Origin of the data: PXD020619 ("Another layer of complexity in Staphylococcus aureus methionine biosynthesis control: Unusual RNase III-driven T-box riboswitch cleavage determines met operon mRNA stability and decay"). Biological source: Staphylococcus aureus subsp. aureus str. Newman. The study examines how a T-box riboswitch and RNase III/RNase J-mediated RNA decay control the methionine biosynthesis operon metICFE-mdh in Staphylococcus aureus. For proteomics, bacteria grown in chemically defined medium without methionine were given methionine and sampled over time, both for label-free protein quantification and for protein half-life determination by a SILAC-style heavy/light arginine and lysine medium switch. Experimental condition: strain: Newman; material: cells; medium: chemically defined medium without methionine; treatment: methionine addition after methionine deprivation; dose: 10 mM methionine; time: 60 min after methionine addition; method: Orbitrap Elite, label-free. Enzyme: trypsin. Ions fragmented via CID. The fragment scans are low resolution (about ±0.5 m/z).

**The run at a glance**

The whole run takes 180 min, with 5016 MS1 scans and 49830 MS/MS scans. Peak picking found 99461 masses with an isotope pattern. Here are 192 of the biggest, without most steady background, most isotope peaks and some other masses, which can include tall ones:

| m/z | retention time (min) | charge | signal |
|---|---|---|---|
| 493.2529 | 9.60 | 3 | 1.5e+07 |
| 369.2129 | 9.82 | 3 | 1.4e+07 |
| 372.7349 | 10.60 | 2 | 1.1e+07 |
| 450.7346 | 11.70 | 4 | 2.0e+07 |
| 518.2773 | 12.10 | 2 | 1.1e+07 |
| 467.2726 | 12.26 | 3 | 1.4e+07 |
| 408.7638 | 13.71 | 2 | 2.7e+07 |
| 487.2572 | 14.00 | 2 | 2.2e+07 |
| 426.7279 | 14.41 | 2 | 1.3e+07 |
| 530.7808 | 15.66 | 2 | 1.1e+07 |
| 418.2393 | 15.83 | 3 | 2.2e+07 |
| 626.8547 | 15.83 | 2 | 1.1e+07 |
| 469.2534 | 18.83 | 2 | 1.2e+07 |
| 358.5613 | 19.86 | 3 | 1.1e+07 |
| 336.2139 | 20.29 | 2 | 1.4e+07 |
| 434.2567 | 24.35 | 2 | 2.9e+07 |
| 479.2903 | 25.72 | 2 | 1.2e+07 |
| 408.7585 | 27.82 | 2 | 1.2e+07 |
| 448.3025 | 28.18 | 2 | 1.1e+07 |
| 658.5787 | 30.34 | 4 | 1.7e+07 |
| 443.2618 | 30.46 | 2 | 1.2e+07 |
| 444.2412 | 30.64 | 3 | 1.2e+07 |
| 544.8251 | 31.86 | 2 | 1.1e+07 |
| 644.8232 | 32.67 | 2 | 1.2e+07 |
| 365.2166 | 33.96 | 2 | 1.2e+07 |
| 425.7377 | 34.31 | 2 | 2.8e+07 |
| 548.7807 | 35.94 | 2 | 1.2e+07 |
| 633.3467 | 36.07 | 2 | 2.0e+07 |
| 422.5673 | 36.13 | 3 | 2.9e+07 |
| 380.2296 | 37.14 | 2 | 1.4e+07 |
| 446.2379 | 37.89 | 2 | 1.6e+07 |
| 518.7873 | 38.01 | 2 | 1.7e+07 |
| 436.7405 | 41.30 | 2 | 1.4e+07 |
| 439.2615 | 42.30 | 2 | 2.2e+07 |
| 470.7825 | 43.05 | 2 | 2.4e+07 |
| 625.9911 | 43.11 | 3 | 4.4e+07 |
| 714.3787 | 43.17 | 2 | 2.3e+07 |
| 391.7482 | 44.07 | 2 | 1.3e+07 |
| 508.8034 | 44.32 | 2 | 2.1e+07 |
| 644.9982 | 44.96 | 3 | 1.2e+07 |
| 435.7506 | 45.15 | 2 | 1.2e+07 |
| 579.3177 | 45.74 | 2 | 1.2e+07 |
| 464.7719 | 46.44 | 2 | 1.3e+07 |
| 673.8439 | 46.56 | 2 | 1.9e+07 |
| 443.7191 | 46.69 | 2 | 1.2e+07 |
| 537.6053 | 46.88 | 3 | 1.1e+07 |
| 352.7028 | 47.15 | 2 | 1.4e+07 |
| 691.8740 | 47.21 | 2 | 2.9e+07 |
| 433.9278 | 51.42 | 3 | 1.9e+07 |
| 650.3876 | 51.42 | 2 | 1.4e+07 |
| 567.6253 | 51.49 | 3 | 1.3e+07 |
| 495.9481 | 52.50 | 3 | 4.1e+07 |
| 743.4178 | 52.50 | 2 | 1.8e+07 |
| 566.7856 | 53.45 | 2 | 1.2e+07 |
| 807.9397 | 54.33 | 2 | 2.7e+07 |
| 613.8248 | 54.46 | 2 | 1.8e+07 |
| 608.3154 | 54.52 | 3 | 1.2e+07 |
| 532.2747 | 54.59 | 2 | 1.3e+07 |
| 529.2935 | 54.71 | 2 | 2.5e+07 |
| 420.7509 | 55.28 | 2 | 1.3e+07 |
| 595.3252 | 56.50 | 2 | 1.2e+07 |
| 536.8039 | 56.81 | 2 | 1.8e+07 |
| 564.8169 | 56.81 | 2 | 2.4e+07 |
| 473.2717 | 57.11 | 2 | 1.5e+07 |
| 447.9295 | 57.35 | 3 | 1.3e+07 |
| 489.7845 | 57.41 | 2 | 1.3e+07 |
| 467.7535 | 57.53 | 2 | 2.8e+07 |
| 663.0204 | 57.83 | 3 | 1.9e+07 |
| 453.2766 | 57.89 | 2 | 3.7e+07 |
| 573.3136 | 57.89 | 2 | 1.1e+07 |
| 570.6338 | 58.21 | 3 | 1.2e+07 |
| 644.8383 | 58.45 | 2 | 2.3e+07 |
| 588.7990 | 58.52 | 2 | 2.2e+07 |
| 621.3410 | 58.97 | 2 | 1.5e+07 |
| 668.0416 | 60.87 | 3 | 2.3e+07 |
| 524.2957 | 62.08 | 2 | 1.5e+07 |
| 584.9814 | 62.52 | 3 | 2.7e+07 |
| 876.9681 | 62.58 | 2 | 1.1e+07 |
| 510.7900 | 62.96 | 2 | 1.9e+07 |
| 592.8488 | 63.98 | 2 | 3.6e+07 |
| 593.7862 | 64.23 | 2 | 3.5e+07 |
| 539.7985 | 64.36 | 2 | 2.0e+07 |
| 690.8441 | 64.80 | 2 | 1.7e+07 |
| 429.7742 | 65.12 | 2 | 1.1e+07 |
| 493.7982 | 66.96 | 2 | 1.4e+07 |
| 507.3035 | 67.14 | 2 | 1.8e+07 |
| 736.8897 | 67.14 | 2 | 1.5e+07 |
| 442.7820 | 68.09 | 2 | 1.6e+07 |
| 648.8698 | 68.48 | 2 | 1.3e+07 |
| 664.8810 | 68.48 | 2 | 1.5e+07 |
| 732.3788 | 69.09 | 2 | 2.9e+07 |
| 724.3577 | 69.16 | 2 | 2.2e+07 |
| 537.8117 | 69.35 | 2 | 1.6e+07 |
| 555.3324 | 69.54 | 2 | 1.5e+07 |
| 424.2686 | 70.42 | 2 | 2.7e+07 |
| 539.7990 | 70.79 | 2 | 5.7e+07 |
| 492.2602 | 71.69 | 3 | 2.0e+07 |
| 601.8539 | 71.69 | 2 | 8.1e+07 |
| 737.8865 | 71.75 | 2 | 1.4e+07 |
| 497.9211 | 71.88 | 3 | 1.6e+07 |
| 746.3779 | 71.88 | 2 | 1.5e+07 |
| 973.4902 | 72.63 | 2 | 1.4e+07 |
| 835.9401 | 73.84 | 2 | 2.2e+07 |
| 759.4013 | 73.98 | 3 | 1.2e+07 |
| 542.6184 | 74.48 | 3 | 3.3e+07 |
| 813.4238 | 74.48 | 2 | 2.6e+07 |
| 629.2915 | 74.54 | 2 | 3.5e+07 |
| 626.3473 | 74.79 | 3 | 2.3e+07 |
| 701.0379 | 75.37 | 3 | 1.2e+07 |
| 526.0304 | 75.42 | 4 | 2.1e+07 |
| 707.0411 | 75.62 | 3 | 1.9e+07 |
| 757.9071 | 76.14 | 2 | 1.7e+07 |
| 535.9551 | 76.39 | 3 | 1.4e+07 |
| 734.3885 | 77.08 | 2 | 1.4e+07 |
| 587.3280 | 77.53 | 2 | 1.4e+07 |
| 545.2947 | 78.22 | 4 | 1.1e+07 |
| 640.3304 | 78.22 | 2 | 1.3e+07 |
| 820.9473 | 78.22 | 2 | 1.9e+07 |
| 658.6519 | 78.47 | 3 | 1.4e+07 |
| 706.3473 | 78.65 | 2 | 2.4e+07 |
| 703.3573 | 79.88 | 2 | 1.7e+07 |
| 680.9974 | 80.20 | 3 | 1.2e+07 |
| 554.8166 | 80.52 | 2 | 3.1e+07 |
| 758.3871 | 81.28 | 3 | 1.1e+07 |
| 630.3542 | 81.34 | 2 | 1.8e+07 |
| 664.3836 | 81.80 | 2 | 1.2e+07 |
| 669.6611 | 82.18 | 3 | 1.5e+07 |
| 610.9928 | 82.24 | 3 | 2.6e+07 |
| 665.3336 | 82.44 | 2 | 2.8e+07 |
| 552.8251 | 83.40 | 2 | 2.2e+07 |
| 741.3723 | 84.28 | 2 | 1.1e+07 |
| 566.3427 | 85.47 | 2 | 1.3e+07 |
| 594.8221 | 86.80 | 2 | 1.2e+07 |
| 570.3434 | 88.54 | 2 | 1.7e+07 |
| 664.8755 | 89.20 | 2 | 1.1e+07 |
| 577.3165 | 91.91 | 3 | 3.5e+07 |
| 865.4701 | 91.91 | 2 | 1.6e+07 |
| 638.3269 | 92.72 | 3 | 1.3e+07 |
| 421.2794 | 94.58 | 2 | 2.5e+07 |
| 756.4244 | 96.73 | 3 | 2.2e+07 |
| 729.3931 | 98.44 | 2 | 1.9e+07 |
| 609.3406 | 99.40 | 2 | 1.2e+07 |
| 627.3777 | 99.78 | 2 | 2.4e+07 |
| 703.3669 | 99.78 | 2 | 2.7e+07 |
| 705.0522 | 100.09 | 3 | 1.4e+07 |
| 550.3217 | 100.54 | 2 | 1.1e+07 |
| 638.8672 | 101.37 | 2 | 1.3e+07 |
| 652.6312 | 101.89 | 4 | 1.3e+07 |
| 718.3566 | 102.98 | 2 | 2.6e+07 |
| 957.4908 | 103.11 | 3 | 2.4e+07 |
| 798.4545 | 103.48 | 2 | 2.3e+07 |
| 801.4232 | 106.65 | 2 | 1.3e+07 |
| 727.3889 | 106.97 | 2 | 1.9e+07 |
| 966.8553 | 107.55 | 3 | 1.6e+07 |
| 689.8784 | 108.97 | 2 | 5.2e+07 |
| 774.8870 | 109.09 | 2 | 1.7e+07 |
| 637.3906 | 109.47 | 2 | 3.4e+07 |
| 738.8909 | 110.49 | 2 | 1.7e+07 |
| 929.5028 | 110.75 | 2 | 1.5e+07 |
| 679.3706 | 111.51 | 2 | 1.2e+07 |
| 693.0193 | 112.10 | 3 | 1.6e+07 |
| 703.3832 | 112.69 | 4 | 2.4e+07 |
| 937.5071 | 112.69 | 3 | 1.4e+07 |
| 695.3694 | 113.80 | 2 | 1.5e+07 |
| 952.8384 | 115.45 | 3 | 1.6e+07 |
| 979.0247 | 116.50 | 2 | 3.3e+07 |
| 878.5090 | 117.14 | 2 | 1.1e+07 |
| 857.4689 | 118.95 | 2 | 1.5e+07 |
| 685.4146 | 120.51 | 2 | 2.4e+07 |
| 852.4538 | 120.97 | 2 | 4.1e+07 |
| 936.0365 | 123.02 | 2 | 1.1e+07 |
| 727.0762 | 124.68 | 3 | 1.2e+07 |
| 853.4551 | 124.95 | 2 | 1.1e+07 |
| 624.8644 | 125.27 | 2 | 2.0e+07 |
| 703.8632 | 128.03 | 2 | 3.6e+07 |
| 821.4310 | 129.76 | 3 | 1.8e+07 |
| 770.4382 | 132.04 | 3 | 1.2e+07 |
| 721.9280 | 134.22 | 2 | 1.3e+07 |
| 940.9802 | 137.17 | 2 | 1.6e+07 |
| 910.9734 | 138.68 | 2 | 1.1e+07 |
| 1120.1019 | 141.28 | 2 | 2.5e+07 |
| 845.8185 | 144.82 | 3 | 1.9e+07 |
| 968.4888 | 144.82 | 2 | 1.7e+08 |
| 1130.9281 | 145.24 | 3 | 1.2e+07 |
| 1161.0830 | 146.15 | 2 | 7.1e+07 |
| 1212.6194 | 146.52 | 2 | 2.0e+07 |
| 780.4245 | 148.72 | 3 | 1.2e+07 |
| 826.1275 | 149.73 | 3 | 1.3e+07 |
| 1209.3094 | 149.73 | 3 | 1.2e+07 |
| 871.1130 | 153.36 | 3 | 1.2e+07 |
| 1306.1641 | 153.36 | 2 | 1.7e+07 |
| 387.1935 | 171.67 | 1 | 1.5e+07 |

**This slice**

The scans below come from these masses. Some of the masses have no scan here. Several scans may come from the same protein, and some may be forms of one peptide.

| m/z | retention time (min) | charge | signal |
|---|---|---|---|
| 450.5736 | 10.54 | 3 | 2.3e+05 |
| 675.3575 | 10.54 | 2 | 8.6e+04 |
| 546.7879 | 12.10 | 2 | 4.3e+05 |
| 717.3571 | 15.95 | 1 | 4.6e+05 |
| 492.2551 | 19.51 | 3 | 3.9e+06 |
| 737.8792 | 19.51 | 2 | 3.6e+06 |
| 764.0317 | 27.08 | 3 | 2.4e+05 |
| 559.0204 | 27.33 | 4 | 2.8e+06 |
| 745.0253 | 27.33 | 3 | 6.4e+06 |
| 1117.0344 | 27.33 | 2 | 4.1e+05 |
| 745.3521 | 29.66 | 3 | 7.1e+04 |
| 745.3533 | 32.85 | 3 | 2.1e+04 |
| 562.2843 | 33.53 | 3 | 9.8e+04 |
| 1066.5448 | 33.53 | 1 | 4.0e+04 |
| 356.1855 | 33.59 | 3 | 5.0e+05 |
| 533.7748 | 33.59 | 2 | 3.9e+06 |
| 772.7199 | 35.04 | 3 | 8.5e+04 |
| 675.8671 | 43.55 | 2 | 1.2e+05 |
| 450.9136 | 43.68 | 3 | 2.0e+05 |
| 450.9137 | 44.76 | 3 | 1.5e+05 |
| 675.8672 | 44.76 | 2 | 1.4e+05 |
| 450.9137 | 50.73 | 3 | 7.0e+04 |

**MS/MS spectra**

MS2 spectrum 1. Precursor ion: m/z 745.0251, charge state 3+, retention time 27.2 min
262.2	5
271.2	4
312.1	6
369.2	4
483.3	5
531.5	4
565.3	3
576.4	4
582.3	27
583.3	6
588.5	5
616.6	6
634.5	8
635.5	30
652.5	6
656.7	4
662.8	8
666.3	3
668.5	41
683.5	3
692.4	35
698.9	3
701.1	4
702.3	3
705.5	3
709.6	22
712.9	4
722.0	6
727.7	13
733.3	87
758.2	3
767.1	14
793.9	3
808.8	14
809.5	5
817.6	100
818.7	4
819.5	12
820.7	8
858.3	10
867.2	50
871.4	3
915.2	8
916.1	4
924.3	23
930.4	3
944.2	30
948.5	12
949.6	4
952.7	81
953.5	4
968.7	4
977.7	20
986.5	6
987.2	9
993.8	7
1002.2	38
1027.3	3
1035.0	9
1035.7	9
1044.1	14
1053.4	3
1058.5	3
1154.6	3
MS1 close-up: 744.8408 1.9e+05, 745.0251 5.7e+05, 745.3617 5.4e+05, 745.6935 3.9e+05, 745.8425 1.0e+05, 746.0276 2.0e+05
Peaks accounted for: 262.2 [y2], 576.4 [y5], 705.5 [y6], 819.5 [y7], 948.5 [y8], 588.5 [y10 2+], 652.5 [y11 2+], 709.6 [y12 2+], 767.1 [y13 2+], 817.6 [y14 2+], 867.2 [y15 2+], 924.3 [y16 2+], 952.7 [y17 2+], 635.5 [y17 3+], 1002.2 [y18 2+], 668.5 [y18 3+], 1058.5 [b10], 986.5 [b18 2+], 1044.1 [b19 2+], 312.1 [b3-H2O], 369.2 [b4-H2O], 483.3 [b5-H2O], 582.3 [b6-H2O], 977.7 [b18-H2O 2+], 1035.0 [b19-H2O 2+], 858.3 [b16 2+ or y15-H2O 2+], 949.6 [y8 isotope]
Likeliest peptide: ETVGNVTDNKNLENEGKEDK
Conf.: 99%
Protein: UPF0337 protein SAV0840 (SAV0840, Q99VG5)

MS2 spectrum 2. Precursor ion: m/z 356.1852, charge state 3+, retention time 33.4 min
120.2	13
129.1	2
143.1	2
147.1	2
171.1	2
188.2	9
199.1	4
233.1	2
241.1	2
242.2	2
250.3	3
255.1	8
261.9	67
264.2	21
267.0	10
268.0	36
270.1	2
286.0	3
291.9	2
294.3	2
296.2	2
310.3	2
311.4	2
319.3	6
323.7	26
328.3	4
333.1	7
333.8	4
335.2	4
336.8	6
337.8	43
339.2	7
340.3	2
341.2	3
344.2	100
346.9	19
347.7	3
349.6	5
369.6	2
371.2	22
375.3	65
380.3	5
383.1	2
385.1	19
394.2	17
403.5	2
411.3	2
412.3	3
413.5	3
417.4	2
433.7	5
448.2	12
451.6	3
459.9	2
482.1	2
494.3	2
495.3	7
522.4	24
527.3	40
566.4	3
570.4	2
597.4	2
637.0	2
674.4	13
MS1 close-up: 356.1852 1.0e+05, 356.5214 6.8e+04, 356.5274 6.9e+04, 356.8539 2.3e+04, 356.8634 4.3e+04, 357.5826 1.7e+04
Peaks accounted for: 147.1 [y1], 375.3 [y3], 188.2 [y3 2+], 522.4 [y4], 261.9 [y4 2+], 319.3 [y5 2+], 346.9 [b6 2+], 527.3 [b5-H2O], 264.2 [b5-H2O 2+], 674.4 [b6-H2O], 337.8 [b6-H2O 2+], 394.2 [b7-H2O 2+], 120.2 [F immonium]
Likeliest peptide: EKATDFIDK
Conf.: 99%
Protein: UPF0337 protein SAV0840 (SAV0840, Q99VG5)

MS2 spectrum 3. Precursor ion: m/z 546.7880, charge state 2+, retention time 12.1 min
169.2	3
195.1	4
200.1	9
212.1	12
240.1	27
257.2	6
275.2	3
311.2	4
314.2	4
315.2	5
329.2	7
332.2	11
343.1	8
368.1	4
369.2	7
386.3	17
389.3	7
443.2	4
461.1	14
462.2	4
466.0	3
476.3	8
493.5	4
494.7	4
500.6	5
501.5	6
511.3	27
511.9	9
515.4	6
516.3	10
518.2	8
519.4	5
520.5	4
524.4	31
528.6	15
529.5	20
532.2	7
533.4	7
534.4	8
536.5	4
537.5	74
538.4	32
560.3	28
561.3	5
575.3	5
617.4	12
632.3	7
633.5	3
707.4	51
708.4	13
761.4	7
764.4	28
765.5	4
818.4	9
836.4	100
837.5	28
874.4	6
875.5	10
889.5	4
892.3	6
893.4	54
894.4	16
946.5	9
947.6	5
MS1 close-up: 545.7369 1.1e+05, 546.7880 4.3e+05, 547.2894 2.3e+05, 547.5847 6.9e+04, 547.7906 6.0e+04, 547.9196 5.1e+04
Peaks accounted for: 332.2 [y3], 461.1 [y4], 560.3 [y5], 707.4 [y6], 836.4 [y7], 511.3 [y8 2+], 257.2 [b2], 386.3 [b3], 632.3 [b5], 761.4 [b6], 875.5 [b7], 946.5 [b8], 200.1 [y2-H2O], 314.2 [y3-H2O], 315.2 [y3-NH3], 443.2 [y4-H2O], 818.4 [y7-H2O], 240.1 [b2-NH3], 369.2 [b3-NH3], 516.3 [b4-NH3], 537.5 [prec-H2O 2+], 462.2 [y4 isotope], 561.3 [y5 isotope], 708.4 [y6 isotope], 837.5 [y7 isotope], 947.6 [b8 isotope]
Likeliest peptide: AK(+57.02)EFVENAK
Conf.: 65%
Runners-up: (+57.02)-AKEFVENAK (prob. 5%)
The fragments leave the site open.
Protein: UPF0337 protein SAV0840 (SAV0840, Q99VG5), if the peptide is right

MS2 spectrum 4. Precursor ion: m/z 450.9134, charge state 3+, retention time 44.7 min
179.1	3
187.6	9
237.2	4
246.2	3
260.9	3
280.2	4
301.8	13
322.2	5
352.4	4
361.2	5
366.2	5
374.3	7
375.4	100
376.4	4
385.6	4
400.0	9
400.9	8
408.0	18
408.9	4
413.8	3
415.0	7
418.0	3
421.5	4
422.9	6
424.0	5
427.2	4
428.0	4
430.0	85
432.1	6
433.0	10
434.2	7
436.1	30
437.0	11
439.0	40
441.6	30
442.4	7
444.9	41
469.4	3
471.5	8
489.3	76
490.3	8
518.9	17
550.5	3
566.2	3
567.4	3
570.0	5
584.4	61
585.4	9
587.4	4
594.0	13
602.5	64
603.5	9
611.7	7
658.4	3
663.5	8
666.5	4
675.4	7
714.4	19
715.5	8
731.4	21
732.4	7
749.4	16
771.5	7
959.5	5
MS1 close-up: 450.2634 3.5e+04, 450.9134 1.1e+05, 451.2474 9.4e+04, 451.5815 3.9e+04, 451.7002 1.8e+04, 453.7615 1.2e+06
Peaks accounted for: 246.2 [y2], 374.3 [y3], 489.3 [y4], 602.5 [y5], 433.0 [y7 2+], 518.9 [y9 2+], 408.0 [y10 3+], 471.5 [y4-H2O], 731.4 [b6-H2O], 594.0 [b10-H2O 2+], 301.8 [y5 2+ or b5 2+], 375.4 [b6 2+ or y6 2+], 749.4 [b6 or y6], 444.9 [prec-H2O 3+], 490.3 [y4 isotope], 603.5 [y5 isotope]
Likeliest peptide: EK(+57.02)ATDFIDKVK
Conf.: 40%
Runners-up: (+57.02)-EKATDFIDKVK (prob. 25%); E(+57.02)KATDFIDKVK (prob. 5%)
The fragments leave the site open.
Protein: UPF0337 protein SAV0840 (SAV0840, Q99VG5), if the peptide is right

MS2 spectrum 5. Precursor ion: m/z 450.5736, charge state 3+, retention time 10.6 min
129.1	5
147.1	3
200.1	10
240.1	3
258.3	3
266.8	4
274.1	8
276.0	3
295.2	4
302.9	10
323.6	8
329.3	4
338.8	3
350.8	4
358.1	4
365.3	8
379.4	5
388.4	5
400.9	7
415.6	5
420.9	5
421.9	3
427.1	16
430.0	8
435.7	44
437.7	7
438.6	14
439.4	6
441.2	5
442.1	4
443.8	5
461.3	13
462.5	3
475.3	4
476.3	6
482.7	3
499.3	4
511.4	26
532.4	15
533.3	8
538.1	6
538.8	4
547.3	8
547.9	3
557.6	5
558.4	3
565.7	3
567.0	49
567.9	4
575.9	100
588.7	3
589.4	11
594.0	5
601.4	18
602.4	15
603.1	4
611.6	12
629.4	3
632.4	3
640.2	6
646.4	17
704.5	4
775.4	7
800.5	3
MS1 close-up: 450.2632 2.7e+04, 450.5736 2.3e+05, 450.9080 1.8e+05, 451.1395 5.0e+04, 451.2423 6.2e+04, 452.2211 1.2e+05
Peaks accounted for: 147.1 [y1], 461.3 [y3], 532.4 [y4], 646.4 [y5], 323.6 [y5 2+], 775.4 [y6], 437.7 [y7 2+], 511.4 [y8 2+], 575.9 [y9 2+], 427.1 [y10 3+], 200.1 [b2], 329.3 [b3], 476.3 [b4], 704.5 [b6], 129.1 [y1-H2O], 567.0 [y9-H2O 2+], 547.3 [a5], 462.5 [y3 isotope]
Likeliest peptide: AKEFVENAK(+57.02)EK
Conf.: 90%
Protein: UPF0337 protein SAV0840 (SAV0840, Q99VG5)

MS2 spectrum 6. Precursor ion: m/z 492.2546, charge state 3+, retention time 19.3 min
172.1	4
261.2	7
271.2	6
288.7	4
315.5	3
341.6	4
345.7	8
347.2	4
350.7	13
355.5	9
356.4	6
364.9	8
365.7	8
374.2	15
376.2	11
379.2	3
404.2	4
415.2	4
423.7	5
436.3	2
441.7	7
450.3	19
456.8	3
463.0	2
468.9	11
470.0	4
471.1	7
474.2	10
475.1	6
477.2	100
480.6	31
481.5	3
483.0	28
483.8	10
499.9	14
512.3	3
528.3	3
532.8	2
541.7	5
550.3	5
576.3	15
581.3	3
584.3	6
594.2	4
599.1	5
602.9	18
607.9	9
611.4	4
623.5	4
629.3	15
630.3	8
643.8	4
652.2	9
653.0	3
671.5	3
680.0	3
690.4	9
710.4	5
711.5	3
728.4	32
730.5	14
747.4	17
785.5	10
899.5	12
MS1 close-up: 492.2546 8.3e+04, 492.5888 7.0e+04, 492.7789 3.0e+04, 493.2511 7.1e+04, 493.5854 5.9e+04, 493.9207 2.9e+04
Peaks accounted for: 261.2 [y2], 376.2 [y3], 477.2 [y4], 576.3 [y5], 690.4 [y6], 747.4 [y7], 374.2 [y7 2+], 474.2 [y9 2+], 602.9 [y11 2+], 652.2 [y12 2+], 172.1 [b2], 271.2 [b3], 528.3 [b5], 629.3 [b6], 728.4 [b7], 785.5 [b8], 899.5 [b9], 450.3 [b9 2+], 499.9 [b10 2+], 550.3 [b11 2+], 607.9 [b12 2+], 611.4 [b6-H2O], 710.4 [b7-H2O], 630.3 [b6 isotope], 711.5 [b7-H2O isotope]
Likeliest peptide: GNVKETVGNVTDNK
Conf.: 99%
Protein: UPF0337 protein SAV0840 (SAV0840, Q99VG5) (or a close relative)

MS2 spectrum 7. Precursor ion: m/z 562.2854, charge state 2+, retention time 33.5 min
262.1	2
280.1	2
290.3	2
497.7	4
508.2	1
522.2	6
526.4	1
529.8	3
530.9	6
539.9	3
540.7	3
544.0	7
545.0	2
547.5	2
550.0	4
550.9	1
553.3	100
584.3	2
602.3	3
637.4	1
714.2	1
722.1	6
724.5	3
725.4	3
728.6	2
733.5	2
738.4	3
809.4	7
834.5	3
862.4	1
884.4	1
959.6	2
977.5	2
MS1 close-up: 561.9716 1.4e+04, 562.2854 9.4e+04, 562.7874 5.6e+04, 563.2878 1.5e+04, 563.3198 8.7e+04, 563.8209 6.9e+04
Peaks accounted for: 262.1 [y2], 522.2 [y4], 738.4 [y6], 809.4 [y7], 497.7 [y8 2+], 602.3 [b5], 862.4 [b7], 959.6 [b8-H2O], 553.3 [prec-H2O 2+]
Likeliest peptide: EK(+57.02)ATDFIDK
Conf.: 60%
Runners-up: (+57.02)-EKATDFIDK (prob. 10%)
The fragments leave the site open.
Protein: UPF0337 protein SAV0840 (SAV0840, Q99VG5), if the peptide is right

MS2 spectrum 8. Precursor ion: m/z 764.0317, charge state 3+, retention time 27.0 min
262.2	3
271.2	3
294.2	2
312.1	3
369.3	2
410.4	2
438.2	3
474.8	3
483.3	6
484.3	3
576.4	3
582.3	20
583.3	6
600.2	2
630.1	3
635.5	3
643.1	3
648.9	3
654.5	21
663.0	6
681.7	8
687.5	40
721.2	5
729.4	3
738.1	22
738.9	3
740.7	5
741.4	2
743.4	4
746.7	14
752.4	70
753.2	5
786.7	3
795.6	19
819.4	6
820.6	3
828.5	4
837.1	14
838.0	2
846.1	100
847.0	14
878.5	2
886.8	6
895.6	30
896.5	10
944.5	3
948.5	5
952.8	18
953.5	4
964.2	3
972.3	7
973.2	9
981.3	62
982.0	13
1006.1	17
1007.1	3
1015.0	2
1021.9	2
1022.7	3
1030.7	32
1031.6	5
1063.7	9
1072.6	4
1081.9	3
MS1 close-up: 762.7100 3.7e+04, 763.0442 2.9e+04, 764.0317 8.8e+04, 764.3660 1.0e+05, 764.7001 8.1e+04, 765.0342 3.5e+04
Compared with scan 1, the neutral mass is about 57.02 Da heavier. The peaks in common include scan 1's y2, y5, y7 and y8. Shifted by that mass, divided by the ion's charge: that scan's b18 2+ to 1015.0, y12 2+ to 738.1, y13 2+ to 795.6, y14 2+ to 846.1, y15 2+ to 895.6.
Peaks accounted for: 262.2 [y2], 576.4 [y5], 819.4 [y7], 948.5 [y8], 738.1 [y12 2+], 795.6 [y13 2+], 846.1 [y14 2+], 895.6 [y15 2+], 952.8 [y16 2+], 981.3 [y17 2+], 654.5 [y17 3+], 1030.7 [y18 2+], 687.5 [y18 3+], 600.2 [b6], 1015.0 [b18 2+], 837.1 [y14-H2O 2+], 312.1 [b3-H2O], 369.3 [b4-H2O], 483.3 [b5-H2O], 582.3 [b6-H2O], 1006.1 [b18-H2O 2+], 1063.7 [b19-H2O 2+], 820.6 [y7 isotope]
Likeliest peptide: ETVGNVTDNK(+57.02)NLENEGKEDK
Conf.: 60%
Runners-up: ETVGNVTD(+57.02)NKNLENEGKEDK (prob. 10%)
The fragments leave the site open.
Protein: UPF0337 protein SAV0840 (SAV0840, Q99VG5), if the peptide is right

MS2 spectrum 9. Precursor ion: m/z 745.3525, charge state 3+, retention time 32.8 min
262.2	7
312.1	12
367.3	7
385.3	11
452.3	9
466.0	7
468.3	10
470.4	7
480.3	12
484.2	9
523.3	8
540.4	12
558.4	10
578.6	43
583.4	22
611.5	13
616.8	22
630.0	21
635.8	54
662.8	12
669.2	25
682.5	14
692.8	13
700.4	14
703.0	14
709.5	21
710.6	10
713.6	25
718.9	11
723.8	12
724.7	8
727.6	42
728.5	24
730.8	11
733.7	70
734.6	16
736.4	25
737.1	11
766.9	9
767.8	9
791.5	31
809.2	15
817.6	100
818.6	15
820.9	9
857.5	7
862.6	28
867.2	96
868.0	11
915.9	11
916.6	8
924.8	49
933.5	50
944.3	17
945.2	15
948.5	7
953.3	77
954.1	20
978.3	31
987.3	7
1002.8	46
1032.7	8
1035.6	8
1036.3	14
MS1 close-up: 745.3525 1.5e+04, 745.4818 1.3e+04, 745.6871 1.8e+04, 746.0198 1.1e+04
Peaks accounted for: 262.2 [y2], 948.5 [y8], 767.8 [y13 2+], 817.6 [y14 2+], 867.2 [y15 2+], 924.8 [y16 2+], 616.8 [y16 3+], 953.3 [y17 2+], 635.8 [y17 3+], 1002.8 [y18 2+], 987.3 [b18 2+], 558.4 [y5-H2O], 312.1 [b3-H2O], 484.2 [b5-NH3], 583.4 [b6-NH3], 1035.6 [b19-H2O 2+], 578.6 [y15 3+ or b11-H2O 2+]
Likeliest peptide: ETVGNVTDNKN(+0.98)LENEGKEDK
Conf.: 25%
Runners-up: ETVGN(+0.98)VTDNKNLENEGKEDK (prob. 25%); ETVGNVTDN(+0.98)KNLENEGKEDK (prob. 20%); ETVGNVTDNKNLEN(+0.98)EGKEDK (prob. 10%)
The fragments leave the site open.
Protein: UPF0337 protein SAV0840 (SAV0840, Q99VG5), if the peptide is right

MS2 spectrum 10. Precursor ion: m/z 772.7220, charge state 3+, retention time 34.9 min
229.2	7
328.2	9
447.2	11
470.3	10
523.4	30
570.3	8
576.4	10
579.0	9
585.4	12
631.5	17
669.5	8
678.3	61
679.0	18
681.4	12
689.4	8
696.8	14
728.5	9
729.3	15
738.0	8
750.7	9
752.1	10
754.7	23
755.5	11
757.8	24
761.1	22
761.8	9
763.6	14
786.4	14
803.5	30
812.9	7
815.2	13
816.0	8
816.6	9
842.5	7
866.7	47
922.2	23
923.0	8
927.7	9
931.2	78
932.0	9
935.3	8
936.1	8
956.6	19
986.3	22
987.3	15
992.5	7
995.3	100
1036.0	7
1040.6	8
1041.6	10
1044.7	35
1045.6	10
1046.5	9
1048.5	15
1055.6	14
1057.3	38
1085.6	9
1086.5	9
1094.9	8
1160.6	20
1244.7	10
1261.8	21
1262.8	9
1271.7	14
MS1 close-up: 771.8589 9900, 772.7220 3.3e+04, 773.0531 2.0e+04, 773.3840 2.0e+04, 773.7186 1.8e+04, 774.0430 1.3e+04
Peaks accounted for: 447.2 [y4], 576.4 [y5], 689.4 [y6], 803.5 [y7], 1045.6 [y9], 523.4 [y9 2+], 1160.6 [y10], 1261.8 [y11], 631.5 [y11 2+], 738.0 [y13 2+], 866.7 [y16 2+], 931.2 [y17 2+], 995.3 [y18 2+], 1044.7 [y19 2+], 229.2 [b2], 328.2 [b3], 585.4 [b5], 842.5 [b8], 956.6 [b9], 1055.6 [b10], 579.0 [b11 2+], 1271.7 [b12], 992.5 [b18 2+], 1057.3 [b19 2+], 1085.6 [b20 2+], 786.4 [y7-NH3], 1244.7 [y11-NH3], 922.2 [y17-H2O 2+], 1262.8 [y11 isotope]
Likeliest peptide: (+57.02)-GNVKETVGNVTDNKNLENEGK
Conf.: 70%
Protein: UPF0337 protein SAV0840 (SAV0840, Q99VG5), if the peptide is right

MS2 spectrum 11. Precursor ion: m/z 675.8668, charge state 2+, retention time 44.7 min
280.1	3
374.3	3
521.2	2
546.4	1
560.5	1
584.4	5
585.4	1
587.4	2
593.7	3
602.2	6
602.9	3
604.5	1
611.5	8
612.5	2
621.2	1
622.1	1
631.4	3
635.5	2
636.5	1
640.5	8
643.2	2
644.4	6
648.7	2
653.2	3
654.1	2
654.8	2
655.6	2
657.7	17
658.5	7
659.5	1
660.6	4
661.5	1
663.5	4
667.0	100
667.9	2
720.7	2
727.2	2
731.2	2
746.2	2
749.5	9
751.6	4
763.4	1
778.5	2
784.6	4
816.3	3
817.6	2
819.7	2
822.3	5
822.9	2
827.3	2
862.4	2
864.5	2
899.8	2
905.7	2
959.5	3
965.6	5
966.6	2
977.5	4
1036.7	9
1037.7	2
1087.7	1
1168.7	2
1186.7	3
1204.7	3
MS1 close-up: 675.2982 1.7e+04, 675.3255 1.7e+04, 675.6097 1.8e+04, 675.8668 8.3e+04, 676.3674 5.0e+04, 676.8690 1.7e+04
Peaks accounted for: 374.3 [y3], 749.5 [y6], 864.5 [y7], 965.6 [y8], 1036.7 [y9], 611.5 [y10 2+], 977.5 [b8], 959.5 [b8-H2O], 1186.7 [b10-H2O], 667.0 [prec-H2O 2+], 966.6 [y8 isotope], 1037.7 [y9 isotope]
Likeliest peptide: EK(+57.02)ATDFIDKVK
Conf.: 55%
Runners-up: (+57.02)-EKATDFIDKVK (prob. 15%)
The fragments leave the site open.
Protein: UPF0337 protein SAV0840 (SAV0840, Q99VG5), if the peptide is right

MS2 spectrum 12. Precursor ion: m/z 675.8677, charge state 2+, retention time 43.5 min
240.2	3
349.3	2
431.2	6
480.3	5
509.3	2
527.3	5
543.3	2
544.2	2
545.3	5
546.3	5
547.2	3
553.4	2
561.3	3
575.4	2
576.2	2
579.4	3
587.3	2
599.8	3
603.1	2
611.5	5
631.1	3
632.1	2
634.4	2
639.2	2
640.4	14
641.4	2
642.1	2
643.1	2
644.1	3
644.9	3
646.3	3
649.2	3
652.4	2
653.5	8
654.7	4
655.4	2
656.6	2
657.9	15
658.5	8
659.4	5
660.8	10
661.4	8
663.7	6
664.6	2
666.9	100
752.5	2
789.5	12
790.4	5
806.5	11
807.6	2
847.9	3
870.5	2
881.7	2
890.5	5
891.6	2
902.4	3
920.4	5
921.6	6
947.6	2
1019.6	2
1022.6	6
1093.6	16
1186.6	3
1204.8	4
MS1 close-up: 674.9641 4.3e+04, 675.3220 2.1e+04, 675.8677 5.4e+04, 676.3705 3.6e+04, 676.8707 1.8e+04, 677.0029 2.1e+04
Peaks accounted for: 431.2 [y3], 546.3 [y4], 806.5 [y6], 921.6 [y7], 1022.6 [y8], 1093.6 [y9], 611.5 [y10 2+], 545.3 [b5], 920.4 [b8], 789.5 [y6-NH3], 240.2 [b2-H2O], 527.3 [b5-H2O], 902.4 [b8-H2O], 1186.6 [b10-H2O], 666.9 [prec-H2O 2+], 790.4 [y6-NH3 isotope], 807.6 [y6 isotope]
Likeliest peptide: EKATDFIDK(+57.02)VK
Conf.: 75%
Protein: UPF0337 protein SAV0840 (SAV0840, Q99VG5), if the peptide is right

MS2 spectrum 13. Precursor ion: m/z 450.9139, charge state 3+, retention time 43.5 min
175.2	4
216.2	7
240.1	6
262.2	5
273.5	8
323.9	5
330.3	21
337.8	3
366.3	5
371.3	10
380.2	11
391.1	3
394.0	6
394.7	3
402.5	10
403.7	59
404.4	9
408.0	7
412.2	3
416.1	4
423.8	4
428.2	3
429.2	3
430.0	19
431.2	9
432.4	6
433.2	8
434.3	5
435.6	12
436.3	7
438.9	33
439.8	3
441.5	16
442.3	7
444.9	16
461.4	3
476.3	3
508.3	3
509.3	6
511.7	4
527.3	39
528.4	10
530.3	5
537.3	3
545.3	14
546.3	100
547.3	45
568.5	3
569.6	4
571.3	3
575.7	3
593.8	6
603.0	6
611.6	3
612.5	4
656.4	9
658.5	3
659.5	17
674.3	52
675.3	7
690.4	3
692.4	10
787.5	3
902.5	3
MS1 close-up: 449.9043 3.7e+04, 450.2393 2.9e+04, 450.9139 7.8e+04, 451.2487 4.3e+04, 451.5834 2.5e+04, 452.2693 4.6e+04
Peaks accounted for: 546.3 [y4], 659.5 [y5], 330.3 [y5 2+], 545.3 [b5], 692.4 [b6], 240.1 [b2-H2O], 412.2 [b4-H2O], 527.3 [b5-H2O], 674.3 [b6-H2O], 403.7 [y6 2+ or b7 2+], 444.9 [prec-H2O 3+]
Likeliest peptide: EKATDFIDK(+57.02)VK
Conf.: 70%
Protein: UPF0337 protein SAV0840 (SAV0840, Q99VG5), if the peptide is right

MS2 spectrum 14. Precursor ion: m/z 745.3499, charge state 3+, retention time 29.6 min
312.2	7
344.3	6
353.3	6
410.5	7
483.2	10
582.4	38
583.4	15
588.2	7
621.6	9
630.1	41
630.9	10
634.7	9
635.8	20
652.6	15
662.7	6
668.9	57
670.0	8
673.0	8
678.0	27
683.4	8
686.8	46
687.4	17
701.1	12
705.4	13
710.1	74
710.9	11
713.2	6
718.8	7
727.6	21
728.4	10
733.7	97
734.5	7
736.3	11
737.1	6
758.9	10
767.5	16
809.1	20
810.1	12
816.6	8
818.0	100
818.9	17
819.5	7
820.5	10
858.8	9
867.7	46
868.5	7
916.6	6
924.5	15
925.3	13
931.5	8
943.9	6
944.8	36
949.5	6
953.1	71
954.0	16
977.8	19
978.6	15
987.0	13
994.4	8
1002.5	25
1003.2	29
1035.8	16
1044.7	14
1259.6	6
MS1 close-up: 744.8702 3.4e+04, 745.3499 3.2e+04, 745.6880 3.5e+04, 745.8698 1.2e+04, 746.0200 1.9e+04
Relative to scan 1, this peptide measures about 0.97 Da heavier. Recurring here: that scan's y13 2+, y14 2+, y15 2+, y16 2+, y17 2+, y17 3+, y18 2+ and y18 3+.
Peaks accounted for: 705.4 [y6], 353.3 [y6 2+], 820.5 [y7], 949.5 [y8], 710.1 [y12 2+], 767.5 [y13 2+], 818.0 [y14 2+], 867.7 [y15 2+], 924.5 [y16 2+], 953.1 [y17 2+], 635.8 [y17 3+], 1002.5 [y18 2+], 668.9 [y18 3+], 987.0 [b18 2+], 809.1 [y14-H2O 2+], 943.9 [y17-H2O 2+], 312.2 [b3-H2O], 483.2 [b5-H2O], 582.4 [b6-H2O], 683.4 [b7-H2O], 583.4 [b6-H2O isotope]
Likeliest peptide: ETVGNVTDNKNLEN(+0.98)EGKEDK
Conf.: 65%
Runners-up: ETVGNVTDN(+0.98)KNLENEGKEDK (prob. 25%); ETVGNVTDNKN(+0.98)LENEGKEDK (prob. 5%)
The fragments leave the site open.
Protein: UPF0337 protein SAV0840 (SAV0840, Q99VG5)

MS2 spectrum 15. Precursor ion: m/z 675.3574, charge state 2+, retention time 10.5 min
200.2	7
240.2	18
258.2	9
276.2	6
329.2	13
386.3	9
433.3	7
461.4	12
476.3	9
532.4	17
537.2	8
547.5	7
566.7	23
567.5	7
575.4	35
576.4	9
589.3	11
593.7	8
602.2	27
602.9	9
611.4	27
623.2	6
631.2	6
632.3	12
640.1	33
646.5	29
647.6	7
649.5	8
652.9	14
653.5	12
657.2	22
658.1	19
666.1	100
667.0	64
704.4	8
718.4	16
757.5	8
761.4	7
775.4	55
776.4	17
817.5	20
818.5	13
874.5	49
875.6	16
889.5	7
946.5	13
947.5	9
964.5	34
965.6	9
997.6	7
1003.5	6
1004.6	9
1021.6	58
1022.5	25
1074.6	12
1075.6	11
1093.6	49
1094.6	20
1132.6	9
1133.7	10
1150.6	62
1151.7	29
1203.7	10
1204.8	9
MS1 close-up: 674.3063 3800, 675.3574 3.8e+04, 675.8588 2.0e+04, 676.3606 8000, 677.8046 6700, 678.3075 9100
The same neutral mass as scan 5, in a different charge state and at about the same time. The peaks in common include scan 5's b2, b3, b4, b6, y3, y4, y5 and y6.
Peaks accounted for: 276.2 [y2], 461.4 [y3], 532.4 [y4], 646.5 [y5], 775.4 [y6], 874.5 [y7], 1021.6 [y8], 1150.6 [y9], 640.1 [y10 2+], 200.2 [b2], 329.2 [b3], 476.3 [b4], 575.4 [b5], 704.4 [b6], 818.5 [b7], 889.5 [b8], 1074.6 [b9], 1203.7 [b10], 258.2 [y2-H2O], 757.5 [y6-H2O], 1003.5 [y8-H2O], 1132.6 [y9-H2O], 547.5 [a5], 666.1 [prec-H2O 2+], 576.4 [b5 isotope], 647.6 [y5 isotope], 776.4 [y6 isotope], 875.6 [y7 isotope], 1022.5 [y8 isotope], 1151.7 [y9 isotope], 1204.8 [b10 isotope]
Likeliest peptide: AKEFVENAK(+57.02)EK
Conf.: 70%
Protein: UPF0337 protein SAV0840 (SAV0840, Q99VG5), if the peptide is right

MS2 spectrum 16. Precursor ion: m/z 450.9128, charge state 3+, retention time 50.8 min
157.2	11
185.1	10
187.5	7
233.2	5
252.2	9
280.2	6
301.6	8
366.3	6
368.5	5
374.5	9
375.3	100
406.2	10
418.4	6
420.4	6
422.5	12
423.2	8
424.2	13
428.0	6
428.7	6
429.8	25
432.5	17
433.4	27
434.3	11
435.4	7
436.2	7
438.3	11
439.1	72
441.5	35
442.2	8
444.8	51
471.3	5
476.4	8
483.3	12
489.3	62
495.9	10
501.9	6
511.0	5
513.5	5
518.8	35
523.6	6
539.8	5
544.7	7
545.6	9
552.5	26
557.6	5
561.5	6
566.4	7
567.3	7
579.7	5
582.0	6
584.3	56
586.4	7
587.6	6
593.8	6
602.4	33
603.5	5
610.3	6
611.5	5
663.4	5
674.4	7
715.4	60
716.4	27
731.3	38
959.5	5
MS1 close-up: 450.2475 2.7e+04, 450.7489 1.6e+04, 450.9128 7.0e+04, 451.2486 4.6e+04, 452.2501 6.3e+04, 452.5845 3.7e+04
Peaks accounted for: 374.5 [y3], 483.3 [y8 2+], 518.8 [y9 2+], 471.3 [y4-H2O], 959.5 [b8-H2O], 301.6 [b5 2+ or y5 2+], 375.3 [y6 2+ or b6 2+], 489.3 [y4 or b8 2+], 602.4 [y5 or b5]
Likeliest peptide: EK(+57.02)ATDFIDKVK
Conf.: 65%
Runners-up: (+57.02)-EKATDFIDKVK (prob. 5%)
The fragments leave the site open.
Protein: UPF0337 protein SAV0840 (SAV0840, Q99VG5), if the peptide is right

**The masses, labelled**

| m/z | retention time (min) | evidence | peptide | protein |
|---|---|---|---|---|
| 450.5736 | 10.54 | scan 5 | AKEFVENAK(+57.02)EK | SAV0840 |
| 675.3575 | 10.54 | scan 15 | AKEFVENAK(+57.02)EK (uncertain) | SAV0840, if the peptide is right |
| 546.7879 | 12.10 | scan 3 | AK(+57.02)EFVENAK (uncertain) | SAV0840, if the peptide is right |
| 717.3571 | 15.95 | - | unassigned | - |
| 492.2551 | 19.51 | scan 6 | GNVKETVGNVTDNK | SAV0840 (or a close relative) |
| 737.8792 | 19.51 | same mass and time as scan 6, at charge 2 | GNVKETVGNVTDNK | SAV0840 (or a close relative) |
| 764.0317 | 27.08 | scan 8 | ETVGNVTDNK(+57.02)NLENEGKEDK (uncertain) | SAV0840, if the peptide is right |
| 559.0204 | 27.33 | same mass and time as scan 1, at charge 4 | ETVGNVTDNKNLENEGKEDK | SAV0840 |
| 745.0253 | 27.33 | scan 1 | ETVGNVTDNKNLENEGKEDK | SAV0840 |
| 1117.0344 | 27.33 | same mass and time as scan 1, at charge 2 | ETVGNVTDNKNLENEGKEDK | SAV0840 |
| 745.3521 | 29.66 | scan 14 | ETVGNVTDNKNLEN(+0.98)EGKEDK (site uncertain) | SAV0840 |
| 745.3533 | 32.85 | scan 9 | ETVGNVTDNKN(+0.98)LENEGKEDK (only a guess) | SAV0840, if the peptide is right |
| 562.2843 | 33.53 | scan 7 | EK(+57.02)ATDFIDK (uncertain) | SAV0840, if the peptide is right |
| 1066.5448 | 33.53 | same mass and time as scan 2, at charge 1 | EKATDFIDK | SAV0840 |
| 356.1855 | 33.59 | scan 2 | EKATDFIDK | SAV0840 |
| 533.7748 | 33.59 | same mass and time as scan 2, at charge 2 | EKATDFIDK | SAV0840 |
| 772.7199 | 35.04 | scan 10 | (+57.02)-GNVKETVGNVTDNKNLENEGK (uncertain) | SAV0840, if the peptide is right |
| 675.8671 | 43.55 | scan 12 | EKATDFIDK(+57.02)VK (uncertain) | SAV0840, if the peptide is right |
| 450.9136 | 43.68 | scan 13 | EKATDFIDK(+57.02)VK (uncertain) | SAV0840, if the peptide is right |
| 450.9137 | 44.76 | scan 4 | EK(+57.02)ATDFIDKVK (only a guess) | SAV0840, if the peptide is right |
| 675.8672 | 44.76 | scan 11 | EK(+57.02)ATDFIDKVK (uncertain) | SAV0840, if the peptide is right |
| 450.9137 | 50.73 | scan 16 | EK(+57.02)ATDFIDKVK (uncertain) | SAV0840, if the peptide is right |

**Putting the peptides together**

- Scans 1, 2, 5, 6 and 14: 4 peptides of UPF0337 protein SAV0840 (SAV0840, Q99VG5). These scans cover residues 12-35 and 40-57 of its 64 residues. 1 of the peptides could also come from a close relative. Scans 3, 4, 7, 8, 9, 10, 11, 12, 13, 15 and 16 may belong here too.